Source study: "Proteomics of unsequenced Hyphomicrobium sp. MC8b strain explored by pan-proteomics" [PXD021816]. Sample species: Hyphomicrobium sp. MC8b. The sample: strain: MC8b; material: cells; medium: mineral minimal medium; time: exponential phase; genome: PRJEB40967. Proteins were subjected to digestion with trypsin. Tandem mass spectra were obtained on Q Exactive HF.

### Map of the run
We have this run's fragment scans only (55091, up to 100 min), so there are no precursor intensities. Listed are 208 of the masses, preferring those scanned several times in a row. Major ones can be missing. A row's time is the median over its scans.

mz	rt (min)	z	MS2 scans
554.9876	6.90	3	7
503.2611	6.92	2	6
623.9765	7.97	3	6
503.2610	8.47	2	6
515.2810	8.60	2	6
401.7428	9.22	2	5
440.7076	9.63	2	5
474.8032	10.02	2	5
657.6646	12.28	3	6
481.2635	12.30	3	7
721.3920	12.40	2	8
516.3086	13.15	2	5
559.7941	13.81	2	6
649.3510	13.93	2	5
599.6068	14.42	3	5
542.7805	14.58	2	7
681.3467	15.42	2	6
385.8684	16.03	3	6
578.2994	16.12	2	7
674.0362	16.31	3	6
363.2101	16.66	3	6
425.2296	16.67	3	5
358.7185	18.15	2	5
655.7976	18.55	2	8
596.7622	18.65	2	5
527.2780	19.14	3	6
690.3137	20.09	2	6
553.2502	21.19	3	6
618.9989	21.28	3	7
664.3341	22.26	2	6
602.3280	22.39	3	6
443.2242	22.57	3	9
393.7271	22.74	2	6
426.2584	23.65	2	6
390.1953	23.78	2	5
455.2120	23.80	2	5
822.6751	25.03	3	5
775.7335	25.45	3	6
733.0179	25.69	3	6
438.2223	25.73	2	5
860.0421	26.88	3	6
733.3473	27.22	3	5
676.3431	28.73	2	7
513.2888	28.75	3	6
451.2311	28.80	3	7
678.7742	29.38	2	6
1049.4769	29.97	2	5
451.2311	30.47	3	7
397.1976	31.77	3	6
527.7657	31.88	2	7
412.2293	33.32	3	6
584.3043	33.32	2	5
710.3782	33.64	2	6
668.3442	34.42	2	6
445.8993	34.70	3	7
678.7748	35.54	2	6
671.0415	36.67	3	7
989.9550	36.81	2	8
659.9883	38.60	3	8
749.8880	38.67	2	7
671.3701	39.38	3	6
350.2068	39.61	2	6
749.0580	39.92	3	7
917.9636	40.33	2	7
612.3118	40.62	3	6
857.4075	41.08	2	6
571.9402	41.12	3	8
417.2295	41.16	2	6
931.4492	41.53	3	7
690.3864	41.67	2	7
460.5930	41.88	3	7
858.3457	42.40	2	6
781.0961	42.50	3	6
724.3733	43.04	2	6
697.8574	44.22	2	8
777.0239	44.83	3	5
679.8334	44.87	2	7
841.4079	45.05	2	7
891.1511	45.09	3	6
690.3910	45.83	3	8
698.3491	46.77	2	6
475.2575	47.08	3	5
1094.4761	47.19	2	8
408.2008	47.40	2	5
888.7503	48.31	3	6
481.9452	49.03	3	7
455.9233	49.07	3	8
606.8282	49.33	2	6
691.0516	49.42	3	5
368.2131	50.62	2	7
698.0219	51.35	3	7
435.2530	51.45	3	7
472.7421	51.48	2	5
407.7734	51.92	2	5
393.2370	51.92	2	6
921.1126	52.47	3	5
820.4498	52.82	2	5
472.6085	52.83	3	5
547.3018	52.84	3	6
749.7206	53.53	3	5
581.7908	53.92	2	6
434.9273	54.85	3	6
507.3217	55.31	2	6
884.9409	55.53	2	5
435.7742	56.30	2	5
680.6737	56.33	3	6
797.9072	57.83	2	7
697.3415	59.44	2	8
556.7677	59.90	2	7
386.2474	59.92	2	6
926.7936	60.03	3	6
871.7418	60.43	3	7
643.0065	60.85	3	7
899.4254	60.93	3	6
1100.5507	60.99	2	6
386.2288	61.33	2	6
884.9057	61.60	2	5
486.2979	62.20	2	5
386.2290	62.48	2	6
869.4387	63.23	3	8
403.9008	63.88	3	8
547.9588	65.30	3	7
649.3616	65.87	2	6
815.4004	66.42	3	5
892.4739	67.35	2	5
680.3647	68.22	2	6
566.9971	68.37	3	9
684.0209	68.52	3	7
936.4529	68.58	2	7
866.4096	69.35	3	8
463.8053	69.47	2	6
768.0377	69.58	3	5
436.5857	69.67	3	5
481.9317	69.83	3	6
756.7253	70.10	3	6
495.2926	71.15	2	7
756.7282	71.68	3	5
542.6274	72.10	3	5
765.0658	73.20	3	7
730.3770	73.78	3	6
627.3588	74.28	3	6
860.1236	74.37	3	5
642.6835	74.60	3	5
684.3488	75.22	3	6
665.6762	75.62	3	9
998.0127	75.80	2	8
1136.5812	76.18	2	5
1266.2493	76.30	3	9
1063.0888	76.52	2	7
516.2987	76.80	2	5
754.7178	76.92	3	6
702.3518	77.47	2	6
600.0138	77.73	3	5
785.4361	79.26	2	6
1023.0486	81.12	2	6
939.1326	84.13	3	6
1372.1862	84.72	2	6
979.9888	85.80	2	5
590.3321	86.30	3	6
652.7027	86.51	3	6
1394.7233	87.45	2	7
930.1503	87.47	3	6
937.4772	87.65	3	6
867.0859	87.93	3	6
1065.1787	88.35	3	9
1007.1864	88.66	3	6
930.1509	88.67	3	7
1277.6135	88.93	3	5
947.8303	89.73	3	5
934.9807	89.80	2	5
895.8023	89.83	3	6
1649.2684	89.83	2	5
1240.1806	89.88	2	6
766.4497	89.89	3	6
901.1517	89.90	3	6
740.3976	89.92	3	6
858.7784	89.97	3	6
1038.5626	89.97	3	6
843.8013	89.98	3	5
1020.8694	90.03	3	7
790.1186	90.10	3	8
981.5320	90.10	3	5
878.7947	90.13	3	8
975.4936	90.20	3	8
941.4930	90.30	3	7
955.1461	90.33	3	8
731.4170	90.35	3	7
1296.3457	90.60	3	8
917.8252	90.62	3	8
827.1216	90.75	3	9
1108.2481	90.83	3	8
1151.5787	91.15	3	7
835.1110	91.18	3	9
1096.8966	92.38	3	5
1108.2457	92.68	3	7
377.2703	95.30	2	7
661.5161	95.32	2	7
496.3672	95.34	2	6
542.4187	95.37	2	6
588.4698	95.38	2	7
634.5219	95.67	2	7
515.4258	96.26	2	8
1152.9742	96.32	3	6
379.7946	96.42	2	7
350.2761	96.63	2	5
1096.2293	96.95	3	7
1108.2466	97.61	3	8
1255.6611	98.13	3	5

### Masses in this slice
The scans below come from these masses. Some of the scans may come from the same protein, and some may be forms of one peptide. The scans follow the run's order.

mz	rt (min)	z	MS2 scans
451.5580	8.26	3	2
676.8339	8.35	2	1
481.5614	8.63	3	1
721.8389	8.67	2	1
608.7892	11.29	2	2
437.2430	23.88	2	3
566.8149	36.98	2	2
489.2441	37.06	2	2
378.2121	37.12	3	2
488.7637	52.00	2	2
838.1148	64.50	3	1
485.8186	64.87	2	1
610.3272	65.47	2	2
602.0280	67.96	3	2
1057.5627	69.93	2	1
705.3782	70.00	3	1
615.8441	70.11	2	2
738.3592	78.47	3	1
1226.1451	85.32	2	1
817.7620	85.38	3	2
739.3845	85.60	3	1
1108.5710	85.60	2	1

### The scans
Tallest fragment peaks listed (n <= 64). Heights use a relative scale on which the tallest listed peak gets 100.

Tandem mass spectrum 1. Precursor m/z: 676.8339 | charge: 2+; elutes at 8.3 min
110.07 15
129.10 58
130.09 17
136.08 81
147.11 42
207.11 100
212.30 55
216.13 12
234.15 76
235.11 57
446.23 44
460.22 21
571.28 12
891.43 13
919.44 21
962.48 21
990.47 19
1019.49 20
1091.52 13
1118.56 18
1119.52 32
Peak annotations:
  147.11 y1
  234.15 y2
  571.28 y5
  1019.49 y8
  1118.56 y9
  235.11 b2
  919.44 b7
  460.22 b7^2
  990.47 b8
  1119.52 b9
  129.10 y1-H2O
  130.09 y1-NH3
  216.13 y2-H2O
  207.11 a2
  962.48 a8
  110.07 immonium H
  136.08 immonium Y
ID: AYVYREHAESK
Assignment confidence: 99%
Alternatives: none
Protein: a variant or close relative of Elongation factor G (SAMN04488557_0824, A0A1I7MZ64, Hyphomicrobium facile)

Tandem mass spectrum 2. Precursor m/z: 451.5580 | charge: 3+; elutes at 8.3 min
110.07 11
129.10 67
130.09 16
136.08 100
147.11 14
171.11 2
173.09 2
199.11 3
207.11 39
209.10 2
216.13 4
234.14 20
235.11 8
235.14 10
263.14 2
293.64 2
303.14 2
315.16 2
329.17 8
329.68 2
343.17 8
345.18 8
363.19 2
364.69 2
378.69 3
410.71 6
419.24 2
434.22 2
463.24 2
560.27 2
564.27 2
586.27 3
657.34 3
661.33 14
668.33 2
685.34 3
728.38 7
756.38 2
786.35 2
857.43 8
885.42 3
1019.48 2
The same neutral mass as scan 1, in a different charge state and at about the same time. Recurring here: scan 1's b2, y1, y2 and y8.
Peak annotations:
  147.11 y1
  234.14 y2
  363.19 y3
  434.22 y4
  1019.48 y8
  235.11 b2
  560.27 b9^2
  129.10 y1-H2O
  130.09 y1-NH3
  216.13 y2-H2O
  345.18 y3-H2O
  173.09 y3-H2O^2
  209.10 y4-NH3^2
  207.11 a2
  235.14 int YV-CO
  263.14 int YV
  419.24 int VYR
  586.27 int YREH
  110.07 immonium H
  136.08 immonium Y
ID: AYVYREHAESK
Assignment confidence: 99%
Alternatives: none
Protein: a variant or close relative of Elongation factor G (SAMN04488557_0824, A0A1I7MZ64, Hyphomicrobium facile)

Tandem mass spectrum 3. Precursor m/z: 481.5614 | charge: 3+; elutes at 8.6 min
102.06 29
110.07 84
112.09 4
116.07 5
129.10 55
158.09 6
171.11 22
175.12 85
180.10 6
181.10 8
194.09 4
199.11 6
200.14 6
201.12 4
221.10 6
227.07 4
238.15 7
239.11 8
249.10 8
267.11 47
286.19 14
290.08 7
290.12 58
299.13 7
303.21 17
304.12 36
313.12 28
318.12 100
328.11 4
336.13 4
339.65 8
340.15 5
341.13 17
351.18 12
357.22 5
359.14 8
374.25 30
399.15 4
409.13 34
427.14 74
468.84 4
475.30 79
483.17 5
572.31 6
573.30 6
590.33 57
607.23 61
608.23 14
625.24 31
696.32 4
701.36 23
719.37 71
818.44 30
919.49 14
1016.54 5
Peak annotations:
  175.12 y1
  303.21 y2
  374.25 y3
  475.30 y4
  238.15 y4^2
  590.33 y5
  719.37 y6
  818.44 y7
  919.49 y8
  1016.54 y9
  267.11 b2
  427.14 b3
  625.24 b5
  313.12 b5^2
  158.09 y1-NH3
  286.19 y2-NH3
  357.22 y3-NH3
  572.31 y5-H2O
  573.30 y5-NH3
  701.36 y6-H2O
  351.18 y6-H2O^2
  249.10 b2-H2O
  409.13 b3-H2O
  607.23 b5-H2O
  304.12 b5-H2O^2
  239.11 a2
  399.15 a3
  171.11 int PT-CO
  181.10 int PT-H2O
  199.11 int PT
  200.14 int AK
  201.12 int TV
  290.08 int EC(+57.02)
  341.13 int C(+57.02)PT-H2O
  359.14 int C(+57.02)PT
  102.06 immonium E
  110.07 immonium H
  112.09 immonium R-NH3
ID: HEC(+57.02)PTVEDTAKR
Assignment confidence: 99%
Alternatives: none
Protein: Elongation factor G (SAMN04488557_0824, A0A1I7MZ64, Hyphomicrobium facile)

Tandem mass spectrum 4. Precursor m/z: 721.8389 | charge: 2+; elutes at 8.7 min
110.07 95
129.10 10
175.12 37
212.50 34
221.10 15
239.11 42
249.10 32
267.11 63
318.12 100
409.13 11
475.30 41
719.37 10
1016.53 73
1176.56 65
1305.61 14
Same neutral mass as scan 3, at another charge and at about the same time. The peaks in common include that scan's b2, y1, y4, y6 and y9.
Peak annotations:
  175.12 y1
  475.30 y4
  719.37 y6
  1016.53 y9
  1176.56 y10
  1305.61 y11
  267.11 b2
  249.10 b2-H2O
  409.13 b3-H2O
  239.11 a2
  110.07 immonium H
ID: HEC(+57.02)PTVEDTAKR
Assignment confidence: 99%
Alternatives: none
Protein: Elongation factor G (SAMN04488557_0824, A0A1I7MZ64, Hyphomicrobium facile)

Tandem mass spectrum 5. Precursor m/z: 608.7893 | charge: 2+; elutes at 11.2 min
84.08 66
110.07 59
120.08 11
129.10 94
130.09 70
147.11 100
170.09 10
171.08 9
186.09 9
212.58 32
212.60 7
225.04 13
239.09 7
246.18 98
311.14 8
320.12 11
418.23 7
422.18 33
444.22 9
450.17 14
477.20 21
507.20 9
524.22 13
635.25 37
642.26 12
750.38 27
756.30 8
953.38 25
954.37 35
Peak annotations:
  147.11 y1
  246.18 y2
  418.23 y4
  750.38 y7
  444.22 y8^2
  524.22 b6
  129.10 y1-H2O
  130.09 y1-NH3
  450.17 b5-NH3
  507.20 b6-NH3
  635.25 b7-NH3
  953.38 b10-H2O
  954.37 b10-NH3
  477.20 b10-H2O^2
  186.09 int GQ
  84.08 immonium K-NH3
  110.07 immonium H
  120.08 immonium F
ID: QSGGHGQFGDVK
Assignment confidence: 95%
Alternatives: none
Protein: Elongation factor G (SAMN04488557_0824, A0A1I7MZ64, Hyphomicrobium facile)

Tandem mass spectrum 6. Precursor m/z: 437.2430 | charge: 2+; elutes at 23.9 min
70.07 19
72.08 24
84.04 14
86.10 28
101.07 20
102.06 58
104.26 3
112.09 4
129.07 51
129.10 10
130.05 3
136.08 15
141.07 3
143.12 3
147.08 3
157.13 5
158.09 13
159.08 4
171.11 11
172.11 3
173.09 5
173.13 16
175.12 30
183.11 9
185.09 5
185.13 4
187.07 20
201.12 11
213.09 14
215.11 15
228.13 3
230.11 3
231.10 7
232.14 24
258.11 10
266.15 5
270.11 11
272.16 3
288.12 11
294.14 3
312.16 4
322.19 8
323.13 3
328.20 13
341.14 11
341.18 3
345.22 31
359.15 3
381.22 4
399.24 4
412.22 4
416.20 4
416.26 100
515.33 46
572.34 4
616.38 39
Peak annotations:
  175.12 y1
  232.14 y2
  345.22 y3
  416.26 y4
  515.33 y5
  616.38 y6
  129.07 b2
  258.11 b3
  158.09 y1-NH3
  215.11 y2-NH3
  328.20 y3-NH3
  399.24 y4-NH3
  341.14 b4-H2O
  101.07 a2
  230.11 a3
  143.12 int VA-CO
  157.13 int AL-CO
  159.08 int GE-CO
  171.11 int VA
  173.13 int TV-CO
  183.11 int TV-H2O
  185.13 int AL
  187.07 int GE
  201.12 int TV
  213.09 int ET-H2O
  231.10 int ET
  270.11 int GET-H2O
  272.16 int TVA
  288.12 int GET
  72.08 immonium V
  84.04 immonium E-H2O
  86.10 immonium L/I
  102.06 immonium E
  112.09 immonium R-NH3
ID: AGETVALGR
Assignment confidence: 99%
Alternatives: none
Protein: Elongation factor G (SAMN04488557_0824, A0A1I7MZ64, Hyphomicrobium facile)

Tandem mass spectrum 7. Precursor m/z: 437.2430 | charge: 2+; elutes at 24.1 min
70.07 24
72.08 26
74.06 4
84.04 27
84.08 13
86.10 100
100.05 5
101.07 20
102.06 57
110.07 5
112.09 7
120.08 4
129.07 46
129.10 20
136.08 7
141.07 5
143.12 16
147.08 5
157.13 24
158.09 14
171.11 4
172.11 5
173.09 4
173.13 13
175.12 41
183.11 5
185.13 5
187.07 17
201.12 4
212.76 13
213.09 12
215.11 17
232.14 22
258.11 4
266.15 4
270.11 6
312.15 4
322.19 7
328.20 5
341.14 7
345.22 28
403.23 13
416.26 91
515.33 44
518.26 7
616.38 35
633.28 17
Same precursor as scan 6 and at about the same time. The peaks in common include scan 6's b2, b3, y1, y2, y3, y4, y5 and y6.
Peak annotations:
  175.12 y1
  232.14 y2
  345.22 y3
  416.26 y4
  515.33 y5
  616.38 y6
  129.07 b2
  258.11 b3
  158.09 y1-NH3
  215.11 y2-NH3
  328.20 y3-NH3
  341.14 b4-H2O
  101.07 a2
  143.12 int VA-CO
  157.13 int AL-CO
  171.11 int VA
  173.13 int TV-CO
  183.11 int TV-H2O
  185.13 int AL
  187.07 int GE
  201.12 int TV
  72.08 immonium V
  74.06 immonium T
  84.04 immonium E-H2O
  86.10 immonium L/I
  102.06 immonium E
  112.09 immonium R-NH3
ID: AGETVALGR
Assignment confidence: 99%
Alternatives: none
Protein: Elongation factor G (SAMN04488557_0824, A0A1I7MZ64, Hyphomicrobium facile)

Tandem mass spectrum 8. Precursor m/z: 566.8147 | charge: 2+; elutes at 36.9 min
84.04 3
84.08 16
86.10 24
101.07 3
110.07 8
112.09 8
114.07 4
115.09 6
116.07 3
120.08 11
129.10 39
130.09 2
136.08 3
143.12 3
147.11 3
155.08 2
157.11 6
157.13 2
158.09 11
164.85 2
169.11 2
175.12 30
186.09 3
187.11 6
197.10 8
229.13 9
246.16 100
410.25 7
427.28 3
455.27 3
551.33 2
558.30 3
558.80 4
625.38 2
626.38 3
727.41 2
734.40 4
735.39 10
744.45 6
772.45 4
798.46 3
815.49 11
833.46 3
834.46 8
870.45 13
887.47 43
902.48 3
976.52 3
Peak annotations:
  175.12 y1
  246.16 y2
  976.52 y9
  455.27 b4
  625.38 b6
  772.45 b7
  887.47 b8
  157.11 y1-H2O
  158.09 y1-NH3
  229.13 y2-NH3
  902.48 y8-NH3
  197.10 b2-NH3
  551.33 b5-NH3
  870.45 b8-NH3
  427.28 a4
  744.45 a7
  558.30 p-NH3^2
  186.09 int GQ
  84.04 immonium Q-NH3
  86.10 immonium L/I
  101.07 immonium Q
  112.09 immonium R-NH3
  120.08 immonium F
  558.80 p-NH3^2 isotope
ID: RGQILGFDAR
Assignment confidence: 99%
Alternatives: none
Protein: Elongation factor G (SAMN04488557_0824, A0A1I7MZ64, Hyphomicrobium facile)

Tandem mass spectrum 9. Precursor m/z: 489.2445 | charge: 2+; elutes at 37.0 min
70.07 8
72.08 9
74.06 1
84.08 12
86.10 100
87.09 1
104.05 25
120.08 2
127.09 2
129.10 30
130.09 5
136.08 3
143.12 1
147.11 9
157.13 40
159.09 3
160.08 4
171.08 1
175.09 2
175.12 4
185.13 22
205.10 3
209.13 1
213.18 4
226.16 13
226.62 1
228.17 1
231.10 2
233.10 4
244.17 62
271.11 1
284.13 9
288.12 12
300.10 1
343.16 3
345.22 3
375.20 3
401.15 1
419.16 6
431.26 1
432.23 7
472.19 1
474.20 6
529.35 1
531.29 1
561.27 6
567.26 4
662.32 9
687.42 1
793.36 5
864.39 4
Peak annotations:
  147.11 y1
  244.17 y2
  375.20 y3
  432.23 y4
  662.32 y6
  793.36 y7
  864.39 y8
  185.13 b2
  129.10 y1-H2O
  130.09 y1-NH3
  226.16 y2-H2O
  157.13 a2
  231.10 int SE(+14.02)
  288.12 int SE(+14.02)G
  419.16 int MSE(+14.02)G
  70.07 immonium P
  84.08 immonium K-NH3
  86.10 immonium L/I
  104.05 immonium M
ID: LAMSE(+14.02)GMPK
Assignment confidence: 45%
Alternatives: none
Protein: a variant or close relative of Elongation factor G (SAMN04488557_0824, A0A1I7MZ64, Hyphomicrobium facile), if the peptide is right

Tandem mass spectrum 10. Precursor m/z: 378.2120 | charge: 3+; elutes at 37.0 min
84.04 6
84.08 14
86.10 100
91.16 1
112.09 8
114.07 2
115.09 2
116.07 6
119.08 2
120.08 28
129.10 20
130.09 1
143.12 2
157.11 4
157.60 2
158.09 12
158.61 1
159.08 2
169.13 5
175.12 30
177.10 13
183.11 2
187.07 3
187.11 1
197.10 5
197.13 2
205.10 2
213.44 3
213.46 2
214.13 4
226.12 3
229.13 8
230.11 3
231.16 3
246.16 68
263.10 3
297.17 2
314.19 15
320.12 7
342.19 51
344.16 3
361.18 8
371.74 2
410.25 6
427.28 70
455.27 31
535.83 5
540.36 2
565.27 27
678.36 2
The same neutral mass as scan 8, at another charge and at about the same time. The peaks in common include scan 8's b4, y1 and y2.
Peak annotations:
  175.12 y1
  246.16 y2
  361.18 y3
  565.27 y5
  678.36 y6
  214.13 b2
  342.19 b3
  455.27 b4
  157.11 y1-H2O
  158.09 y1-NH3
  229.13 y2-NH3
  344.16 y3-NH3
  197.10 b2-NH3
  314.19 a3
  427.28 a4
  159.08 int DA-CO
  177.10 int GF-CO
  187.07 int DA
  205.10 int GF
  263.10 int FD
  320.12 int GFD
  84.04 immonium Q-NH3
  86.10 immonium L/I
  112.09 immonium R-NH3
  120.08 immonium F
ID: RGQILGFDAR
Assignment confidence: 99%
Alternatives: none
Protein: Elongation factor G (SAMN04488557_0824, A0A1I7MZ64, Hyphomicrobium facile)

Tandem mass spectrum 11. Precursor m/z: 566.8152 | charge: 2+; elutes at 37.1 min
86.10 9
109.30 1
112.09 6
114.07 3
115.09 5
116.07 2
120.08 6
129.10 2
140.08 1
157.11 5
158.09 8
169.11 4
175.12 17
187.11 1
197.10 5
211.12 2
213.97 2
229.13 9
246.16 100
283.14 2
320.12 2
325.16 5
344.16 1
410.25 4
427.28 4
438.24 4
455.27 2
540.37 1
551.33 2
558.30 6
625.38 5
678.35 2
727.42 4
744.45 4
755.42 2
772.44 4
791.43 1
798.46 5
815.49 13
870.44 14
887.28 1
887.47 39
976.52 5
The same precursor as scan 8 and at about the same time. The peaks in common include scan 8's b4, b6, b7, b8, y1, y2 and y9.
Peak annotations:
  175.12 y1
  246.16 y2
  283.14 y5^2
  678.35 y6
  791.43 y7
  976.52 y9
  455.27 b4
  625.38 b6
  772.44 b7
  887.47 b8
  157.11 y1-H2O
  158.09 y1-NH3
  229.13 y2-NH3
  344.16 y3-NH3
  197.10 b2-NH3
  325.16 b3-NH3
  438.24 b4-NH3
  551.33 b5-NH3
  755.42 b7-NH3
  870.44 b8-NH3
  744.45 a7
  558.30 p-NH3^2
  320.12 int GFD
  86.10 immonium L/I
  112.09 immonium R-NH3
  120.08 immonium F
ID: RGQILGFDAR
Assignment confidence: 99%
Alternatives: none
Protein: Elongation factor G (SAMN04488557_0824, A0A1I7MZ64, Hyphomicrobium facile)

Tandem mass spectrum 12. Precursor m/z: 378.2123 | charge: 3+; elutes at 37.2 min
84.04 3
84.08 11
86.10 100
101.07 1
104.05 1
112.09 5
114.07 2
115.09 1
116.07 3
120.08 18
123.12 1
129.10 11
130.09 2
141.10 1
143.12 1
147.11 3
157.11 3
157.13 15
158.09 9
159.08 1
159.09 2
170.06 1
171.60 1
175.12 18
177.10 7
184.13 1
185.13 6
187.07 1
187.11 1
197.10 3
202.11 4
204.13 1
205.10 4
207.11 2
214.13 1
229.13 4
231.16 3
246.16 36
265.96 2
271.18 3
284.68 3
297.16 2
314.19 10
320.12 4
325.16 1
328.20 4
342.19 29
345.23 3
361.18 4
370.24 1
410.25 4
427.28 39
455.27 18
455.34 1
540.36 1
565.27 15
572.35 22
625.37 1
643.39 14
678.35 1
The same neutral mass as scan 8, at another charge and at about the same time. Recurring here: scan 8's b4, b6, y1 and y2.
Peak annotations:
  175.12 y1
  246.16 y2
  361.18 y3
  565.27 y5
  214.13 b2
  342.19 b3
  171.60 b3^2
  455.27 b4
  284.68 b5^2
  625.37 b6
  157.11 y1-H2O
  158.09 y1-NH3
  229.13 y2-NH3
  197.10 b2-NH3
  325.16 b3-NH3
  314.19 a3
  427.28 a4
  159.08 int DA-CO
  177.10 int GF-CO
  187.07 int DA
  205.10 int GF
  320.12 int GFD
  84.04 immonium Q-NH3
  86.10 immonium L/I
  101.07 immonium Q
  112.09 immonium R-NH3
  120.08 immonium F
ID: RGQILGFDAR
Assignment confidence: 99%
Alternatives: none
Protein: Elongation factor G (SAMN04488557_0824, A0A1I7MZ64, Hyphomicrobium facile)

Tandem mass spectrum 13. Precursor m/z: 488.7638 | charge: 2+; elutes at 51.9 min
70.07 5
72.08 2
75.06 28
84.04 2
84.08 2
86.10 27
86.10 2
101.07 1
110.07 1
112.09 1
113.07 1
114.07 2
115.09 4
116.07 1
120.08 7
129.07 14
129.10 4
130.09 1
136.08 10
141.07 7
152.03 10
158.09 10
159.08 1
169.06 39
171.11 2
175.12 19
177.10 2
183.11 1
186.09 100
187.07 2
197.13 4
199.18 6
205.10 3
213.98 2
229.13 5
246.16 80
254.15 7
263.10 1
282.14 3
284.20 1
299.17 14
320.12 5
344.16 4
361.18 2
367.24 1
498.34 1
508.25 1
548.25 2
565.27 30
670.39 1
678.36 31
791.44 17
Relative to scan 10, the neutral mass is about 156.10 Da lighter. Shared peaks include scan 10's y1, y2, y3, y5 and y6. Shifted by that mass: that scan's b3 to 186.09 (b2 here), b4 to 299.17 (b3 here).
Peak annotations:
  175.12 y1
  246.16 y2
  361.18 y3
  508.25 y4
  565.27 y5
  678.36 y6
  791.44 y7
  186.09 b2
  299.17 b3
  229.13 y2-NH3
  344.16 y3-NH3
  548.25 y5-NH3
  169.06 b2-NH3
  282.14 b3-NH3
  158.09 a2
  159.08 int DA-CO
  171.11 int LG
  177.10 int GF-CO
  187.07 int DA
  205.10 int GF
  263.10 int FD
  284.20 int ILG
  320.12 int GFD
  84.04 immonium Q-NH3
  86.10 immonium L/I
  101.07 immonium Q
  112.09 immonium R-NH3
  120.08 immonium F
ID: GQILGFDAR
Assignment confidence: 99%
Alternatives: none
Protein: Elongation factor G (SAMN04488557_0824, A0A1I7MZ64, Hyphomicrobium facile)

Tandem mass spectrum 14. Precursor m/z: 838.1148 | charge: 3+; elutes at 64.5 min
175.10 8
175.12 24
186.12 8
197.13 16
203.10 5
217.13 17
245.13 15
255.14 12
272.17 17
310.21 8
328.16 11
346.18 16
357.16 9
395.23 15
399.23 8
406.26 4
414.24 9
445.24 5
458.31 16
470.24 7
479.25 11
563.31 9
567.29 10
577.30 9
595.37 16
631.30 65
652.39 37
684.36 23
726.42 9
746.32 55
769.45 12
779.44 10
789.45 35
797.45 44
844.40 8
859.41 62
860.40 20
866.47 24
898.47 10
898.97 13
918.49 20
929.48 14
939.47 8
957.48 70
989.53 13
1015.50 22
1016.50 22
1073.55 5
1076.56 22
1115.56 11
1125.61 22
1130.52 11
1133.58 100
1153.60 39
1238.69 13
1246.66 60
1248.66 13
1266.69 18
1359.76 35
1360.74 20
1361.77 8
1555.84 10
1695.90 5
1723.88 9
Peak annotations:
  175.12 y1
  458.31 y4
  595.37 y5
  652.39 y6
  789.45 y7
  395.23 y7^2
  918.49 y8
  989.53 y9
  1076.56 y10
  1133.58 y11
  567.29 y11^2
  1246.66 y12
  1359.76 y13
  399.23 b3
  684.36 b6
  797.45 b7
  957.48 b8
  479.25 b8^2
  1153.60 b10
  577.30 b10^2
  1266.69 b11
  1723.88 b16
  1115.56 y11-H2O
  779.44 b7-H2O
  939.47 b8-H2O
  470.24 b8-H2O^2
  1361.77 b12-H2O
  769.45 a7
  929.48 a8
  1125.61 a10
  1238.69 a11
  1695.90 a16
  197.13 int PV
  310.21 int PVL
  357.16 int C(+57.02)PV
ID: ELRDGLIC(+57.02)PVLIGSAEHGHGILR
Assignment confidence: 90%
Alternatives: none
Protein: Elongation factor G (SAMN04488557_0824, A0A1I7MZ64, Hyphomicrobium facile)

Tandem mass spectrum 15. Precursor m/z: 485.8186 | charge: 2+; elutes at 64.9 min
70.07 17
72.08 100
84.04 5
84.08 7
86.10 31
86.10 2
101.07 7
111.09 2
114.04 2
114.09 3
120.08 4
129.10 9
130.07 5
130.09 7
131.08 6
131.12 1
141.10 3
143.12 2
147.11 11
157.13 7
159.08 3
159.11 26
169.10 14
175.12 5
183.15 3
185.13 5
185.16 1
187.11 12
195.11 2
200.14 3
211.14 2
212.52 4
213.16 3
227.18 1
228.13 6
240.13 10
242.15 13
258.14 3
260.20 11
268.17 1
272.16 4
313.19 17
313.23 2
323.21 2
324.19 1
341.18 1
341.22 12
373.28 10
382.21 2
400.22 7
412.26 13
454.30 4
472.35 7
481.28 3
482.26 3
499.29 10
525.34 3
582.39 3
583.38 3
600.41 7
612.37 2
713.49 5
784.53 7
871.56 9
Peak annotations:
  147.11 y1
  260.20 y2
  373.28 y3
  472.35 y4
  600.41 y5
  713.49 y6
  784.53 y7
  871.56 y8
  187.11 b2
  258.14 b3
  499.29 b5
  129.10 y1-H2O
  130.09 y1-NH3
  583.38 y5-NH3
  169.10 b2-H2O
  240.13 b3-H2O
  481.28 b5-H2O
  482.26 b5-NH3
  159.11 a2
  131.08 int SA-CO
  157.13 int AL-CO
  159.08 int SA
  185.13 int AL
  185.16 int VI-CO
  200.14 int QV-CO
  213.16 int VI
  227.18 int IL
  228.13 int QV
  242.15 int LQ
  272.16 int SAL
  313.19 int ALQ
  341.22 int LQV
  400.22 int SALQ
  412.26 int ALQV
  454.30 int LQVI
  72.08 immonium V
  84.04 immonium Q-NH3
  84.08 immonium K-NH3
  86.10 immonium L/I
  101.07 immonium Q
ID: VSALQVILK
Assignment confidence: 99%
Alternatives: none
Protein: Elongation factor G (SAMN04488557_0824, A0A1I7MZ64, Hyphomicrobium facile)

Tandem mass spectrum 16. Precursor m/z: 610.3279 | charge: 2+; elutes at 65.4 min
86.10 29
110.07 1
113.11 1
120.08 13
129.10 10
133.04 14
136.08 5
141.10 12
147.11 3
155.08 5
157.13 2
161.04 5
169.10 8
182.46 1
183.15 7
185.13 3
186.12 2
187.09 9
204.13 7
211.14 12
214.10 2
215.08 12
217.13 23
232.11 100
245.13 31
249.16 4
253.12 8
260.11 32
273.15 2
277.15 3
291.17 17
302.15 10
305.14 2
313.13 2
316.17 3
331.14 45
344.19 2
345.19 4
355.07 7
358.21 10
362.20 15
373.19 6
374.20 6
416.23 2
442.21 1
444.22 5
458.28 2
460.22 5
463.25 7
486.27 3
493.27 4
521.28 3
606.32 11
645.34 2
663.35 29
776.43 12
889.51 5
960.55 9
Peak annotations:
  147.11 y1
  204.13 y2
  291.17 y3
  362.20 y4
  606.32 y6
  663.35 y7
  776.43 y8
  889.51 y9
  960.55 y10
  260.11 b2
  331.14 b3
  444.22 b4
  129.10 y1-H2O
  186.12 y2-H2O
  273.15 y3-H2O
  344.19 y4-H2O
  645.34 y7-H2O
  313.13 b3-H2O
  133.04 a1
  232.11 a2
  416.23 a4
  155.08 int GP
  157.13 int AL-CO
  185.13 int AL
  217.13 int PF-CO
  245.13 int PF
  302.15 int GPF
  316.17 int PFA
  373.19 int GPFA
  460.22 int PFASG
  86.10 immonium L/I
  120.08 immonium F
ID: C(+57.02)VALIGPFASGK
Assignment confidence: 99%
Alternatives: none
Protein: a variant or close relative of Elongation factor G (SAMN04488557_0824, A0A1I7MZ64, Hyphomicrobium facile)

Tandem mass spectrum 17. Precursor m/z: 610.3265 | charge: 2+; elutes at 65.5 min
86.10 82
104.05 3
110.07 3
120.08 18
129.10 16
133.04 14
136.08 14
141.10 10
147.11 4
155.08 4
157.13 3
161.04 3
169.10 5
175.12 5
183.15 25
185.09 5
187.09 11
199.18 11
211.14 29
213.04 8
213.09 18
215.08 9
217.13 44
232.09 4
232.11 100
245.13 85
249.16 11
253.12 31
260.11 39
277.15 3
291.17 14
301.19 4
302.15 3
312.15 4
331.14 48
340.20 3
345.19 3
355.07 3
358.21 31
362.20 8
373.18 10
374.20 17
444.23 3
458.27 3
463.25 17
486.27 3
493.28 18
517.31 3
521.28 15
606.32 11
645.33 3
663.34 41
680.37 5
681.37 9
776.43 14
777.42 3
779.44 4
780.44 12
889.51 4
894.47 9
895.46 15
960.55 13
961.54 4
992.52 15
The same precursor as scan 16 and at about the same time. The peaks in common include scan 16's y1, y3, y4, y6, y7, y8, y9 and y10.
Peak annotations:
  147.11 y1
  291.17 y3
  362.20 y4
  606.32 y6
  663.34 y7
  776.43 y8
  889.51 y9
  960.55 y10
  260.11 b2
  331.14 b3
  444.23 b4
  129.10 y1-H2O
  133.04 a1
  232.11 a2
  155.08 int GP
  217.13 int PF-CO
  245.13 int PF
  302.15 int GPF
  373.18 int GPFA
  86.10 immonium L/I
  120.08 immonium F
ID: C(+57.02)VALIGPFASGK
Assignment confidence: 99%
Alternatives: none
Protein: a variant or close relative of Elongation factor G (SAMN04488557_0824, A0A1I7MZ64, Hyphomicrobium facile)

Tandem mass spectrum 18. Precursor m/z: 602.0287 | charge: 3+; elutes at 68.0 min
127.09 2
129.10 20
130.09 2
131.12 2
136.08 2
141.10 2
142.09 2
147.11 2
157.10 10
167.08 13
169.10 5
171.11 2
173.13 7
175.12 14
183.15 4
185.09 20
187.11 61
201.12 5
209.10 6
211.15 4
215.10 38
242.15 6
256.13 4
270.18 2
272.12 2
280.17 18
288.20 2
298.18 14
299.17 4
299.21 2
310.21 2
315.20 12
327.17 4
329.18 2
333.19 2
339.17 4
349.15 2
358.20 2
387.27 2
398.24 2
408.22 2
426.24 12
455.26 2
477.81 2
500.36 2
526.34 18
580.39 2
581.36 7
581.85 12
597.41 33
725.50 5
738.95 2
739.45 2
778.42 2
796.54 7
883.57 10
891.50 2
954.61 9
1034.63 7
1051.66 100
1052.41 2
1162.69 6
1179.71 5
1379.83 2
Peak annotations:
  175.12 y1
  288.20 y2
  387.27 y3
  500.36 y4
  597.41 y5
  299.21 y5^2
  725.50 y6
  796.54 y7
  883.57 y8
  954.61 y9
  477.81 y9^2
  1051.66 y10
  526.34 y10^2
  1179.71 y11
  1379.83 y13
  738.95 y14^2
  215.10 b2
  580.39 y5-NH3
  1034.63 y10-NH3
  1162.69 y11-NH3
  581.36 y11-H2O^2
  581.85 y11-NH3^2
  187.11 a2
  141.10 int PA-CO
  157.10 int PS-CO
  167.08 int PS-H2O
  169.10 int PA
  173.13 int SL-CO
  183.15 int IP-CO
  185.09 int PS
  201.12 int SL
  211.15 int IP
  242.15 int LQ
  256.13 int PAS
  280.17 int IPS-H2O
  298.18 int IPS
  310.21 int VIP
  327.17 int PASA
  329.18 int SLQ
  426.24 int PSLQ
  455.26 int PASAK
ID: DVIPSLQPASAKPLVLR
Assignment confidence: 99%
Alternatives: none
Protein: Elongation factor G (SAMN04488557_0824, A0A1I7MZ64, Hyphomicrobium facile)

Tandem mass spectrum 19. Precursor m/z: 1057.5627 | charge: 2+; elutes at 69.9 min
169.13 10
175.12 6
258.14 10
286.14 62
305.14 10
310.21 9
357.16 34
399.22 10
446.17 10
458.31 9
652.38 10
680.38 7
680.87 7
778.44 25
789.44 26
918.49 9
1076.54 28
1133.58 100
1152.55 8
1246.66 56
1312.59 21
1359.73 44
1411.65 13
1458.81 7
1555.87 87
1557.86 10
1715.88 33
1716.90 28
Compared with scan 14, this peptide measures about 398.21 Da lighter. The peaks in common include that scan's y1, y4, y6, y7, y8, y11, y12 and y13.
Peak annotations:
  175.12 y1
  458.31 y4
  652.38 y6
  789.44 y7
  918.49 y8
  1133.58 y11
  1246.66 y12
  1359.73 y13
  680.38 y13^2
  1458.81 y14
  1555.87 y15
  778.44 y15^2
  1715.88 y16
  286.14 b3
  399.22 b4
  258.14 a3
  310.21 int PVL
  357.16 int C(+57.02)PV
ID: DGLIC(+57.02)PVLIGSAEHGHGILR
Assignment confidence: 99%
Alternatives: none
Protein: Elongation factor G (SAMN04488557_0824, A0A1I7MZ64, Hyphomicrobium facile)

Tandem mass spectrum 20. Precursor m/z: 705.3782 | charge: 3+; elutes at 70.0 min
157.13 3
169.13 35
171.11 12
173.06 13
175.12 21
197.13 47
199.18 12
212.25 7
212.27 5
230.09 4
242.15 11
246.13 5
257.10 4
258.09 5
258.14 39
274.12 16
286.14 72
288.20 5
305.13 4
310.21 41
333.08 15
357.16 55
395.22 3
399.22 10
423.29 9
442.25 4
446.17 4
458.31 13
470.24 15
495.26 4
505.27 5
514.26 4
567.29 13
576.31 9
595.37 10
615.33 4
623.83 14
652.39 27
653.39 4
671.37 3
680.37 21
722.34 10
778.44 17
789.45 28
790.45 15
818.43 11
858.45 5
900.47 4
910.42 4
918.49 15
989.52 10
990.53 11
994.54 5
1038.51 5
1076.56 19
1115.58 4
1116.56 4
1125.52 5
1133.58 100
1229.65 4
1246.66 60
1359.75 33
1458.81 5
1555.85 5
The same neutral mass as scan 19, in a different charge state and at about the same time. Shared peaks include that scan's y8, y11, y12, y13, y13^2, y14, y15 and y15^2.
Peak annotations:
  175.12 y1
  288.20 y2
  458.31 y4
  595.37 y5
  652.39 y6
  789.45 y7
  395.22 y7^2
  918.49 y8
  989.52 y9
  495.26 y9^2
  1076.56 y10
  1133.58 y11
  567.29 y11^2
  1246.66 y12
  623.83 y12^2
  1359.75 y13
  680.37 y13^2
  1458.81 y14
  1555.85 y15
  778.44 y15^2
  858.45 y16^2
  173.06 b2
  286.14 b3
  399.22 b4
  900.47 y8-H2O
  1116.56 y11-NH3
  1229.65 y12-NH3
  671.37 y13-H2O^2
  258.14 a3
  169.13 int PV-CO
  171.11 int GL
  197.13 int PV
  230.09 int C(+57.02)P-CO
  246.13 int IC(+57.02)-CO
  258.09 int C(+57.02)P
  274.12 int IC(+57.02)
  310.21 int PVL
  357.16 int C(+57.02)PV
  423.29 int PVLI
  470.24 int IC(+57.02)PV
  990.53 y9 isotope
ID: DGLIC(+57.02)PVLIGSAEHGHGILR
Assignment confidence: 99%
Alternatives: none
Protein: Elongation factor G (SAMN04488557_0824, A0A1I7MZ64, Hyphomicrobium facile)

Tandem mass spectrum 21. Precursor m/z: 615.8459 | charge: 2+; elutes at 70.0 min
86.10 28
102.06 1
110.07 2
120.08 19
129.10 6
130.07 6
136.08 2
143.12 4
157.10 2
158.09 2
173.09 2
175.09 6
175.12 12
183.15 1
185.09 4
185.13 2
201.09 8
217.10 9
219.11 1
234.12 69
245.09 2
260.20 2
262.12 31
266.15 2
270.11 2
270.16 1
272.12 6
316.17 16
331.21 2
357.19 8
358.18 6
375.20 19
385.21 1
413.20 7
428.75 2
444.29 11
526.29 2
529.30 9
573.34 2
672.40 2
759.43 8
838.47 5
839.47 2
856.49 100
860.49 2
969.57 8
Peak annotations:
  175.12 y1
  331.21 y3
  444.29 y4
  573.34 y5
  672.40 y6
  759.43 y7
  856.49 y8
  428.75 y8^2
  969.57 y9
  262.12 b2
  375.20 b3
  158.09 y1-NH3
  838.47 y8-H2O
  839.47 y8-NH3
  245.09 b2-NH3
  357.19 b3-H2O
  358.18 b3-NH3
  234.12 a2
  129.10 int GV-CO
  157.10 int GV
  185.09 int PS
  413.20 int PSVE
  526.29 int PSVEI
  86.10 immonium L/I
  102.06 immonium E
  120.08 immonium F
ID: NFIPSVEIGVR
Assignment confidence: 99%
Alternatives: none
Protein: Elongation factor G (SAMN04488557_0824, A0A1I7MZ64, Hyphomicrobium facile)

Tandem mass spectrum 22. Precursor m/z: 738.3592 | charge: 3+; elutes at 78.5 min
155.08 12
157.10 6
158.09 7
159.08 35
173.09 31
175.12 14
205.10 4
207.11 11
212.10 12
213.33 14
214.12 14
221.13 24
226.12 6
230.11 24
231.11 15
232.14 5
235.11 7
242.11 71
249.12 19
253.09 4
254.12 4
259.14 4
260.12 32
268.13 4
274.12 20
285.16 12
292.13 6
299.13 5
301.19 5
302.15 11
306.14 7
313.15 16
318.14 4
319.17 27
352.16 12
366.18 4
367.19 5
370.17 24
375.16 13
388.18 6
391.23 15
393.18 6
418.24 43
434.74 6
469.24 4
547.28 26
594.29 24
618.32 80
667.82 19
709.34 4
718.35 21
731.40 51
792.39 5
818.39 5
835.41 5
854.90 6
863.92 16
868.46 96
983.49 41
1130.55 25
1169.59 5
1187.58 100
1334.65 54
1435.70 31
Peak annotations:
  175.12 y1
  232.14 y2
  319.17 y3
  418.24 y4
  547.28 y5
  618.32 y6
  731.40 y7
  868.46 y8
  434.74 y8^2
  983.49 y9
  1130.55 y10
  1187.58 y11
  594.29 y11^2
  1334.65 y12
  667.82 y12^2
  1435.70 y13
  718.35 y13^2
  835.41 y15^2
  863.92 y16^2
  159.08 b2
  260.12 b3
  388.18 b5
  158.09 y1-NH3
  302.15 y3-NH3
  709.34 y13-H2O^2
  854.90 y16-H2O^2
  242.11 b3-H2O
  313.15 b4-H2O
  370.17 b5-H2O
  469.24 b6-H2O
  155.08 int AT-H2O
  157.10 int GV
  173.09 int AT
  205.10 int FG
  207.11 int SF-CO
  212.10 int TAG-H2O
  214.12 int GVG
  221.13 int FT-CO
  230.11 int TAG
  231.11 int FT-H2O
  235.11 int SF
  249.12 int FT
  253.09 int DH
  274.12 int GSF-H2O
  285.16 int AGVG
  292.13 int GSF
  306.14 int TFG
  393.18 int GSFT
ID: SATAGVGSFTFGFDHLAEVSGR
Assignment confidence: 99%
Alternatives: none
Protein: a variant or close relative of Elongation factor G (SAMN04488557_0824, A0A1I7MZ64, Hyphomicrobium facile)

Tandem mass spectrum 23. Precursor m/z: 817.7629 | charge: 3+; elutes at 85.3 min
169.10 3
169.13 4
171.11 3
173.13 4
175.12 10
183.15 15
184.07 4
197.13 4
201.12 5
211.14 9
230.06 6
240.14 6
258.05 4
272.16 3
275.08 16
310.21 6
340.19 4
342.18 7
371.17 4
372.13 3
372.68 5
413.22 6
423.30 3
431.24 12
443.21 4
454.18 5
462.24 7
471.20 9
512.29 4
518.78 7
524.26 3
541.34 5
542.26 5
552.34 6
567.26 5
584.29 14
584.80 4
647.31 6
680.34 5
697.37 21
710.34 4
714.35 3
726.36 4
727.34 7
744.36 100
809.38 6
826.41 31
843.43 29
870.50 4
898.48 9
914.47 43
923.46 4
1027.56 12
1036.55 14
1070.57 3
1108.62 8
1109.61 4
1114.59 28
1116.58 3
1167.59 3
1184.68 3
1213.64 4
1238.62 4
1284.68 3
Peak annotations:
  175.12 y1
  431.24 y4
  647.31 y6
  744.36 y7
  372.68 y7^2
  843.43 y8
  914.47 y9
  1027.56 y10
  1114.59 y11
  1213.64 y12
  1284.68 y13
  1036.55 b9
  1167.59 b10
  1238.62 b11
  413.22 y4-H2O
  542.26 y5-H2O
  726.36 y7-H2O
  727.34 y7-NH3
  826.41 y8-NH3
  169.13 int PV-CO
  171.11 int AV
  173.13 int SI-CO
  197.13 int PV
  201.12 int SI
  272.16 int SIA
  310.21 int PVL
  340.19 int LEP
  423.30 int PVLL
  552.34 int PVLLE
ID: C(+71.04)NPVLLEPVMAVSIAVPSEANAR
Assignment confidence: 65%
Alternatives: none
Protein: a variant or close relative of Elongation factor G (SAMN04488557_0824, A0A1I7MZ64, Hyphomicrobium facile), if the peptide is right

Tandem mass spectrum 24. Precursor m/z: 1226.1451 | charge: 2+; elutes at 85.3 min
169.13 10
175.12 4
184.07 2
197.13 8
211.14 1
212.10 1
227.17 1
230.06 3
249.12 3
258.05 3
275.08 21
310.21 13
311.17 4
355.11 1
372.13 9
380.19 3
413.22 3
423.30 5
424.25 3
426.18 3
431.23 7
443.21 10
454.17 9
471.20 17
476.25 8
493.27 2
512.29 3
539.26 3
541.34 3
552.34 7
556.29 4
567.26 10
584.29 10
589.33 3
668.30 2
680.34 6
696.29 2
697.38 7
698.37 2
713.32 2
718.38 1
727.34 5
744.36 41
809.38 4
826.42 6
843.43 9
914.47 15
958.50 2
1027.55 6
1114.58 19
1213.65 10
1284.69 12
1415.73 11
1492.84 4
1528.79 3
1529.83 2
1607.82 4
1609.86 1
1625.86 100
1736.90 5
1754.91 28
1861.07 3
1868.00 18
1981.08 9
Peak annotations: no assignments
ID: no reliable match

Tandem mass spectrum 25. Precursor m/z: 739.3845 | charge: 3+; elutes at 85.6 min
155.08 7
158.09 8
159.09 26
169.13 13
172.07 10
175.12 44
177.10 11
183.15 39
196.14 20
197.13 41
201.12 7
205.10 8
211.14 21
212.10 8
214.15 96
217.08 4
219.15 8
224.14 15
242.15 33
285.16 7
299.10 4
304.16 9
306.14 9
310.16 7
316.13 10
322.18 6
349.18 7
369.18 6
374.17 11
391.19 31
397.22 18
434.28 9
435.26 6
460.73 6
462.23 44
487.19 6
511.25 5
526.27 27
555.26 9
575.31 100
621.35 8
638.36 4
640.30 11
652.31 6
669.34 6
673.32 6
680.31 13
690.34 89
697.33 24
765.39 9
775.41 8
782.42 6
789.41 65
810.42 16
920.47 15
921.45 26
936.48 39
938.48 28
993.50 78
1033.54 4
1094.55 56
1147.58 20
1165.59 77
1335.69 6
Peak annotations:
  175.12 y1
  304.16 y2
  391.19 y3
  462.23 y4
  575.31 y5
  690.34 y6
  789.41 y7
  936.48 y8
  993.50 y9
  1094.55 y10
  1165.59 y11
  1335.69 y13
  242.15 b2
  638.36 b5
  938.48 b8
  158.09 y1-NH3
  374.17 y3-NH3
  673.32 y6-NH3
  1147.58 y11-H2O
  224.14 b2-H2O
  322.18 b3-NH3
  434.28 b4-H2O
  435.26 b4-NH3
  621.35 b5-NH3
  920.47 b8-H2O
  921.45 b8-NH3
  1033.54 b9-H2O
  214.15 a2
  172.07 int NG
  177.10 int GF-CO
  183.15 int IP-CO
  205.10 int GF
  211.14 int IP
  217.08 int SE
  285.16 int NGI
  306.14 int TGF
  316.13 int WE
  397.22 int PIW
  487.19 int WENG
  526.27 int PIWE
  697.33 int PIWENG
  159.09 immonium W
ID: QIPIWENGIATGFVDLASER
Assignment confidence: 99%
Alternatives: none
Protein: a variant or close relative of Elongation factor G (SAMN04488557_0824, A0A1I7MZ64, Hyphomicrobium facile)

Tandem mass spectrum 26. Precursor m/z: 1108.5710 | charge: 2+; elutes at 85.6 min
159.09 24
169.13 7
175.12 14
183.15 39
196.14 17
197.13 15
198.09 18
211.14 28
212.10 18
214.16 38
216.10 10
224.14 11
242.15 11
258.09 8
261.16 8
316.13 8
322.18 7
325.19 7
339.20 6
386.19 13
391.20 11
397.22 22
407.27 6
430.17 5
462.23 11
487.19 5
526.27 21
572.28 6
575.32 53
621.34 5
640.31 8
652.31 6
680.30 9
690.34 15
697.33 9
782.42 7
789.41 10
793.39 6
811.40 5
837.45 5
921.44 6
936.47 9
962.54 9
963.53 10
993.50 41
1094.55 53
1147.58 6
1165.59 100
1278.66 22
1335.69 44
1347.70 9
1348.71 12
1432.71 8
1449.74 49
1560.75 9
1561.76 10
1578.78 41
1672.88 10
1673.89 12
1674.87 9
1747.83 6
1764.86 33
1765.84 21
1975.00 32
Same neutral mass as scan 25, in a different charge state and at about the same time. Shared peaks include that scan's y5, y6, y7, y8, y9, y10, y11 and y13.
Peak annotations:
  175.12 y1
  391.20 y3
  462.23 y4
  575.32 y5
  690.34 y6
  789.41 y7
  936.47 y8
  993.50 y9
  1094.55 y10
  1165.59 y11
  1278.66 y12
  1335.69 y13
  1449.74 y14
  1578.78 y15
  1764.86 y16
  1975.00 y18
  242.15 b2
  339.20 b3
  1147.58 y11-H2O
  1432.71 y14-NH3
  1560.75 y15-H2O
  1561.76 y15-NH3
  1747.83 y16-NH3
  224.14 b2-H2O
  322.18 b3-NH3
  621.34 b5-NH3
  921.44 b8-NH3
  214.16 a2
  183.15 int IP-CO
  211.14 int IP
  316.13 int WE
  397.22 int PIW
  430.17 int WEN
  487.19 int WENG
  526.27 int PIWE
  640.31 int PIWEN
  697.33 int PIWENG
  159.09 immonium W
ID: QIPIWENGIATGFVDLASER
Assignment confidence: 99%
Alternatives: none
Protein: a variant or close relative of Elongation factor G (SAMN04488557_0824, A0A1I7MZ64, Hyphomicrobium facile)

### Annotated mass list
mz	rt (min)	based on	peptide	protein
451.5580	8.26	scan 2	AYVYREHAESK	a variant or close relative of Elongation factor G (A0A1I7MZ64)
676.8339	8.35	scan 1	AYVYREHAESK	a variant or close relative of Elongation factor G (A0A1I7MZ64)
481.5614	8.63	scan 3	HEC(+57.02)PTVEDTAKR	Elongation factor G (A0A1I7MZ64)
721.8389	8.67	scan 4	HEC(+57.02)PTVEDTAKR	Elongation factor G (A0A1I7MZ64)
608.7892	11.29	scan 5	QSGGHGQFGDVK	Elongation factor G (A0A1I7MZ64)
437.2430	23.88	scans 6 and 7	AGETVALGR	Elongation factor G (A0A1I7MZ64)
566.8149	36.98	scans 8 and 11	RGQILGFDAR	Elongation factor G (A0A1I7MZ64)
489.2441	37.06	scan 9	LAMSE(+14.02)GMPK (only a guess)	a variant or close relative of Elongation factor G (A0A1I7MZ64), if the peptide is right
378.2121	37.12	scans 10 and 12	RGQILGFDAR	Elongation factor G (A0A1I7MZ64)
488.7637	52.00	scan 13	GQILGFDAR	Elongation factor G (A0A1I7MZ64)
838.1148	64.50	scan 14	ELRDGLIC(+57.02)PVLIGSAEHGHGILR	Elongation factor G (A0A1I7MZ64)
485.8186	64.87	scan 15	VSALQVILK	Elongation factor G (A0A1I7MZ64)
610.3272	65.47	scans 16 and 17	C(+57.02)VALIGPFASGK	a variant or close relative of Elongation factor G (A0A1I7MZ64)
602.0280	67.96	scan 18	DVIPSLQPASAKPLVLR	Elongation factor G (A0A1I7MZ64)
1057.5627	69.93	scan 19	DGLIC(+57.02)PVLIGSAEHGHGILR	Elongation factor G (A0A1I7MZ64)
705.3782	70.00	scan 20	DGLIC(+57.02)PVLIGSAEHGHGILR	Elongation factor G (A0A1I7MZ64)
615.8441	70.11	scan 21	NFIPSVEIGVR	Elongation factor G (A0A1I7MZ64)
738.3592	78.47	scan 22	SATAGVGSFTFGFDHLAEVSGR	a variant or close relative of Elongation factor G (A0A1I7MZ64)
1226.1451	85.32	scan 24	unknown	-
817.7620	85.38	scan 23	C(+71.04)NPVLLEPVMAVSIAVPSEANAR (uncertain)	a variant or close relative of Elongation factor G (A0A1I7MZ64), if the peptide is right
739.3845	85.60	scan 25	QIPIWENGIATGFVDLASER	a variant or close relative of Elongation factor G (A0A1I7MZ64)
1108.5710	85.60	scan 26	QIPIWENGIATGFVDLASER	a variant or close relative of Elongation factor G (A0A1I7MZ64)

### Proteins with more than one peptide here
- Scans 1, 2, 3, 4, 5, 6, 7, 8, 10, 11, 12, 13, 14, 15, 16, 17, 18, 19, 20, 21, 22, 25 and 26: 14 peptides of Elongation factor G (SAMN04488557_0824, A0A1I7MZ64, Hyphomicrobium facile) or of its close relatives. Scans 9 and 23 may belong here too.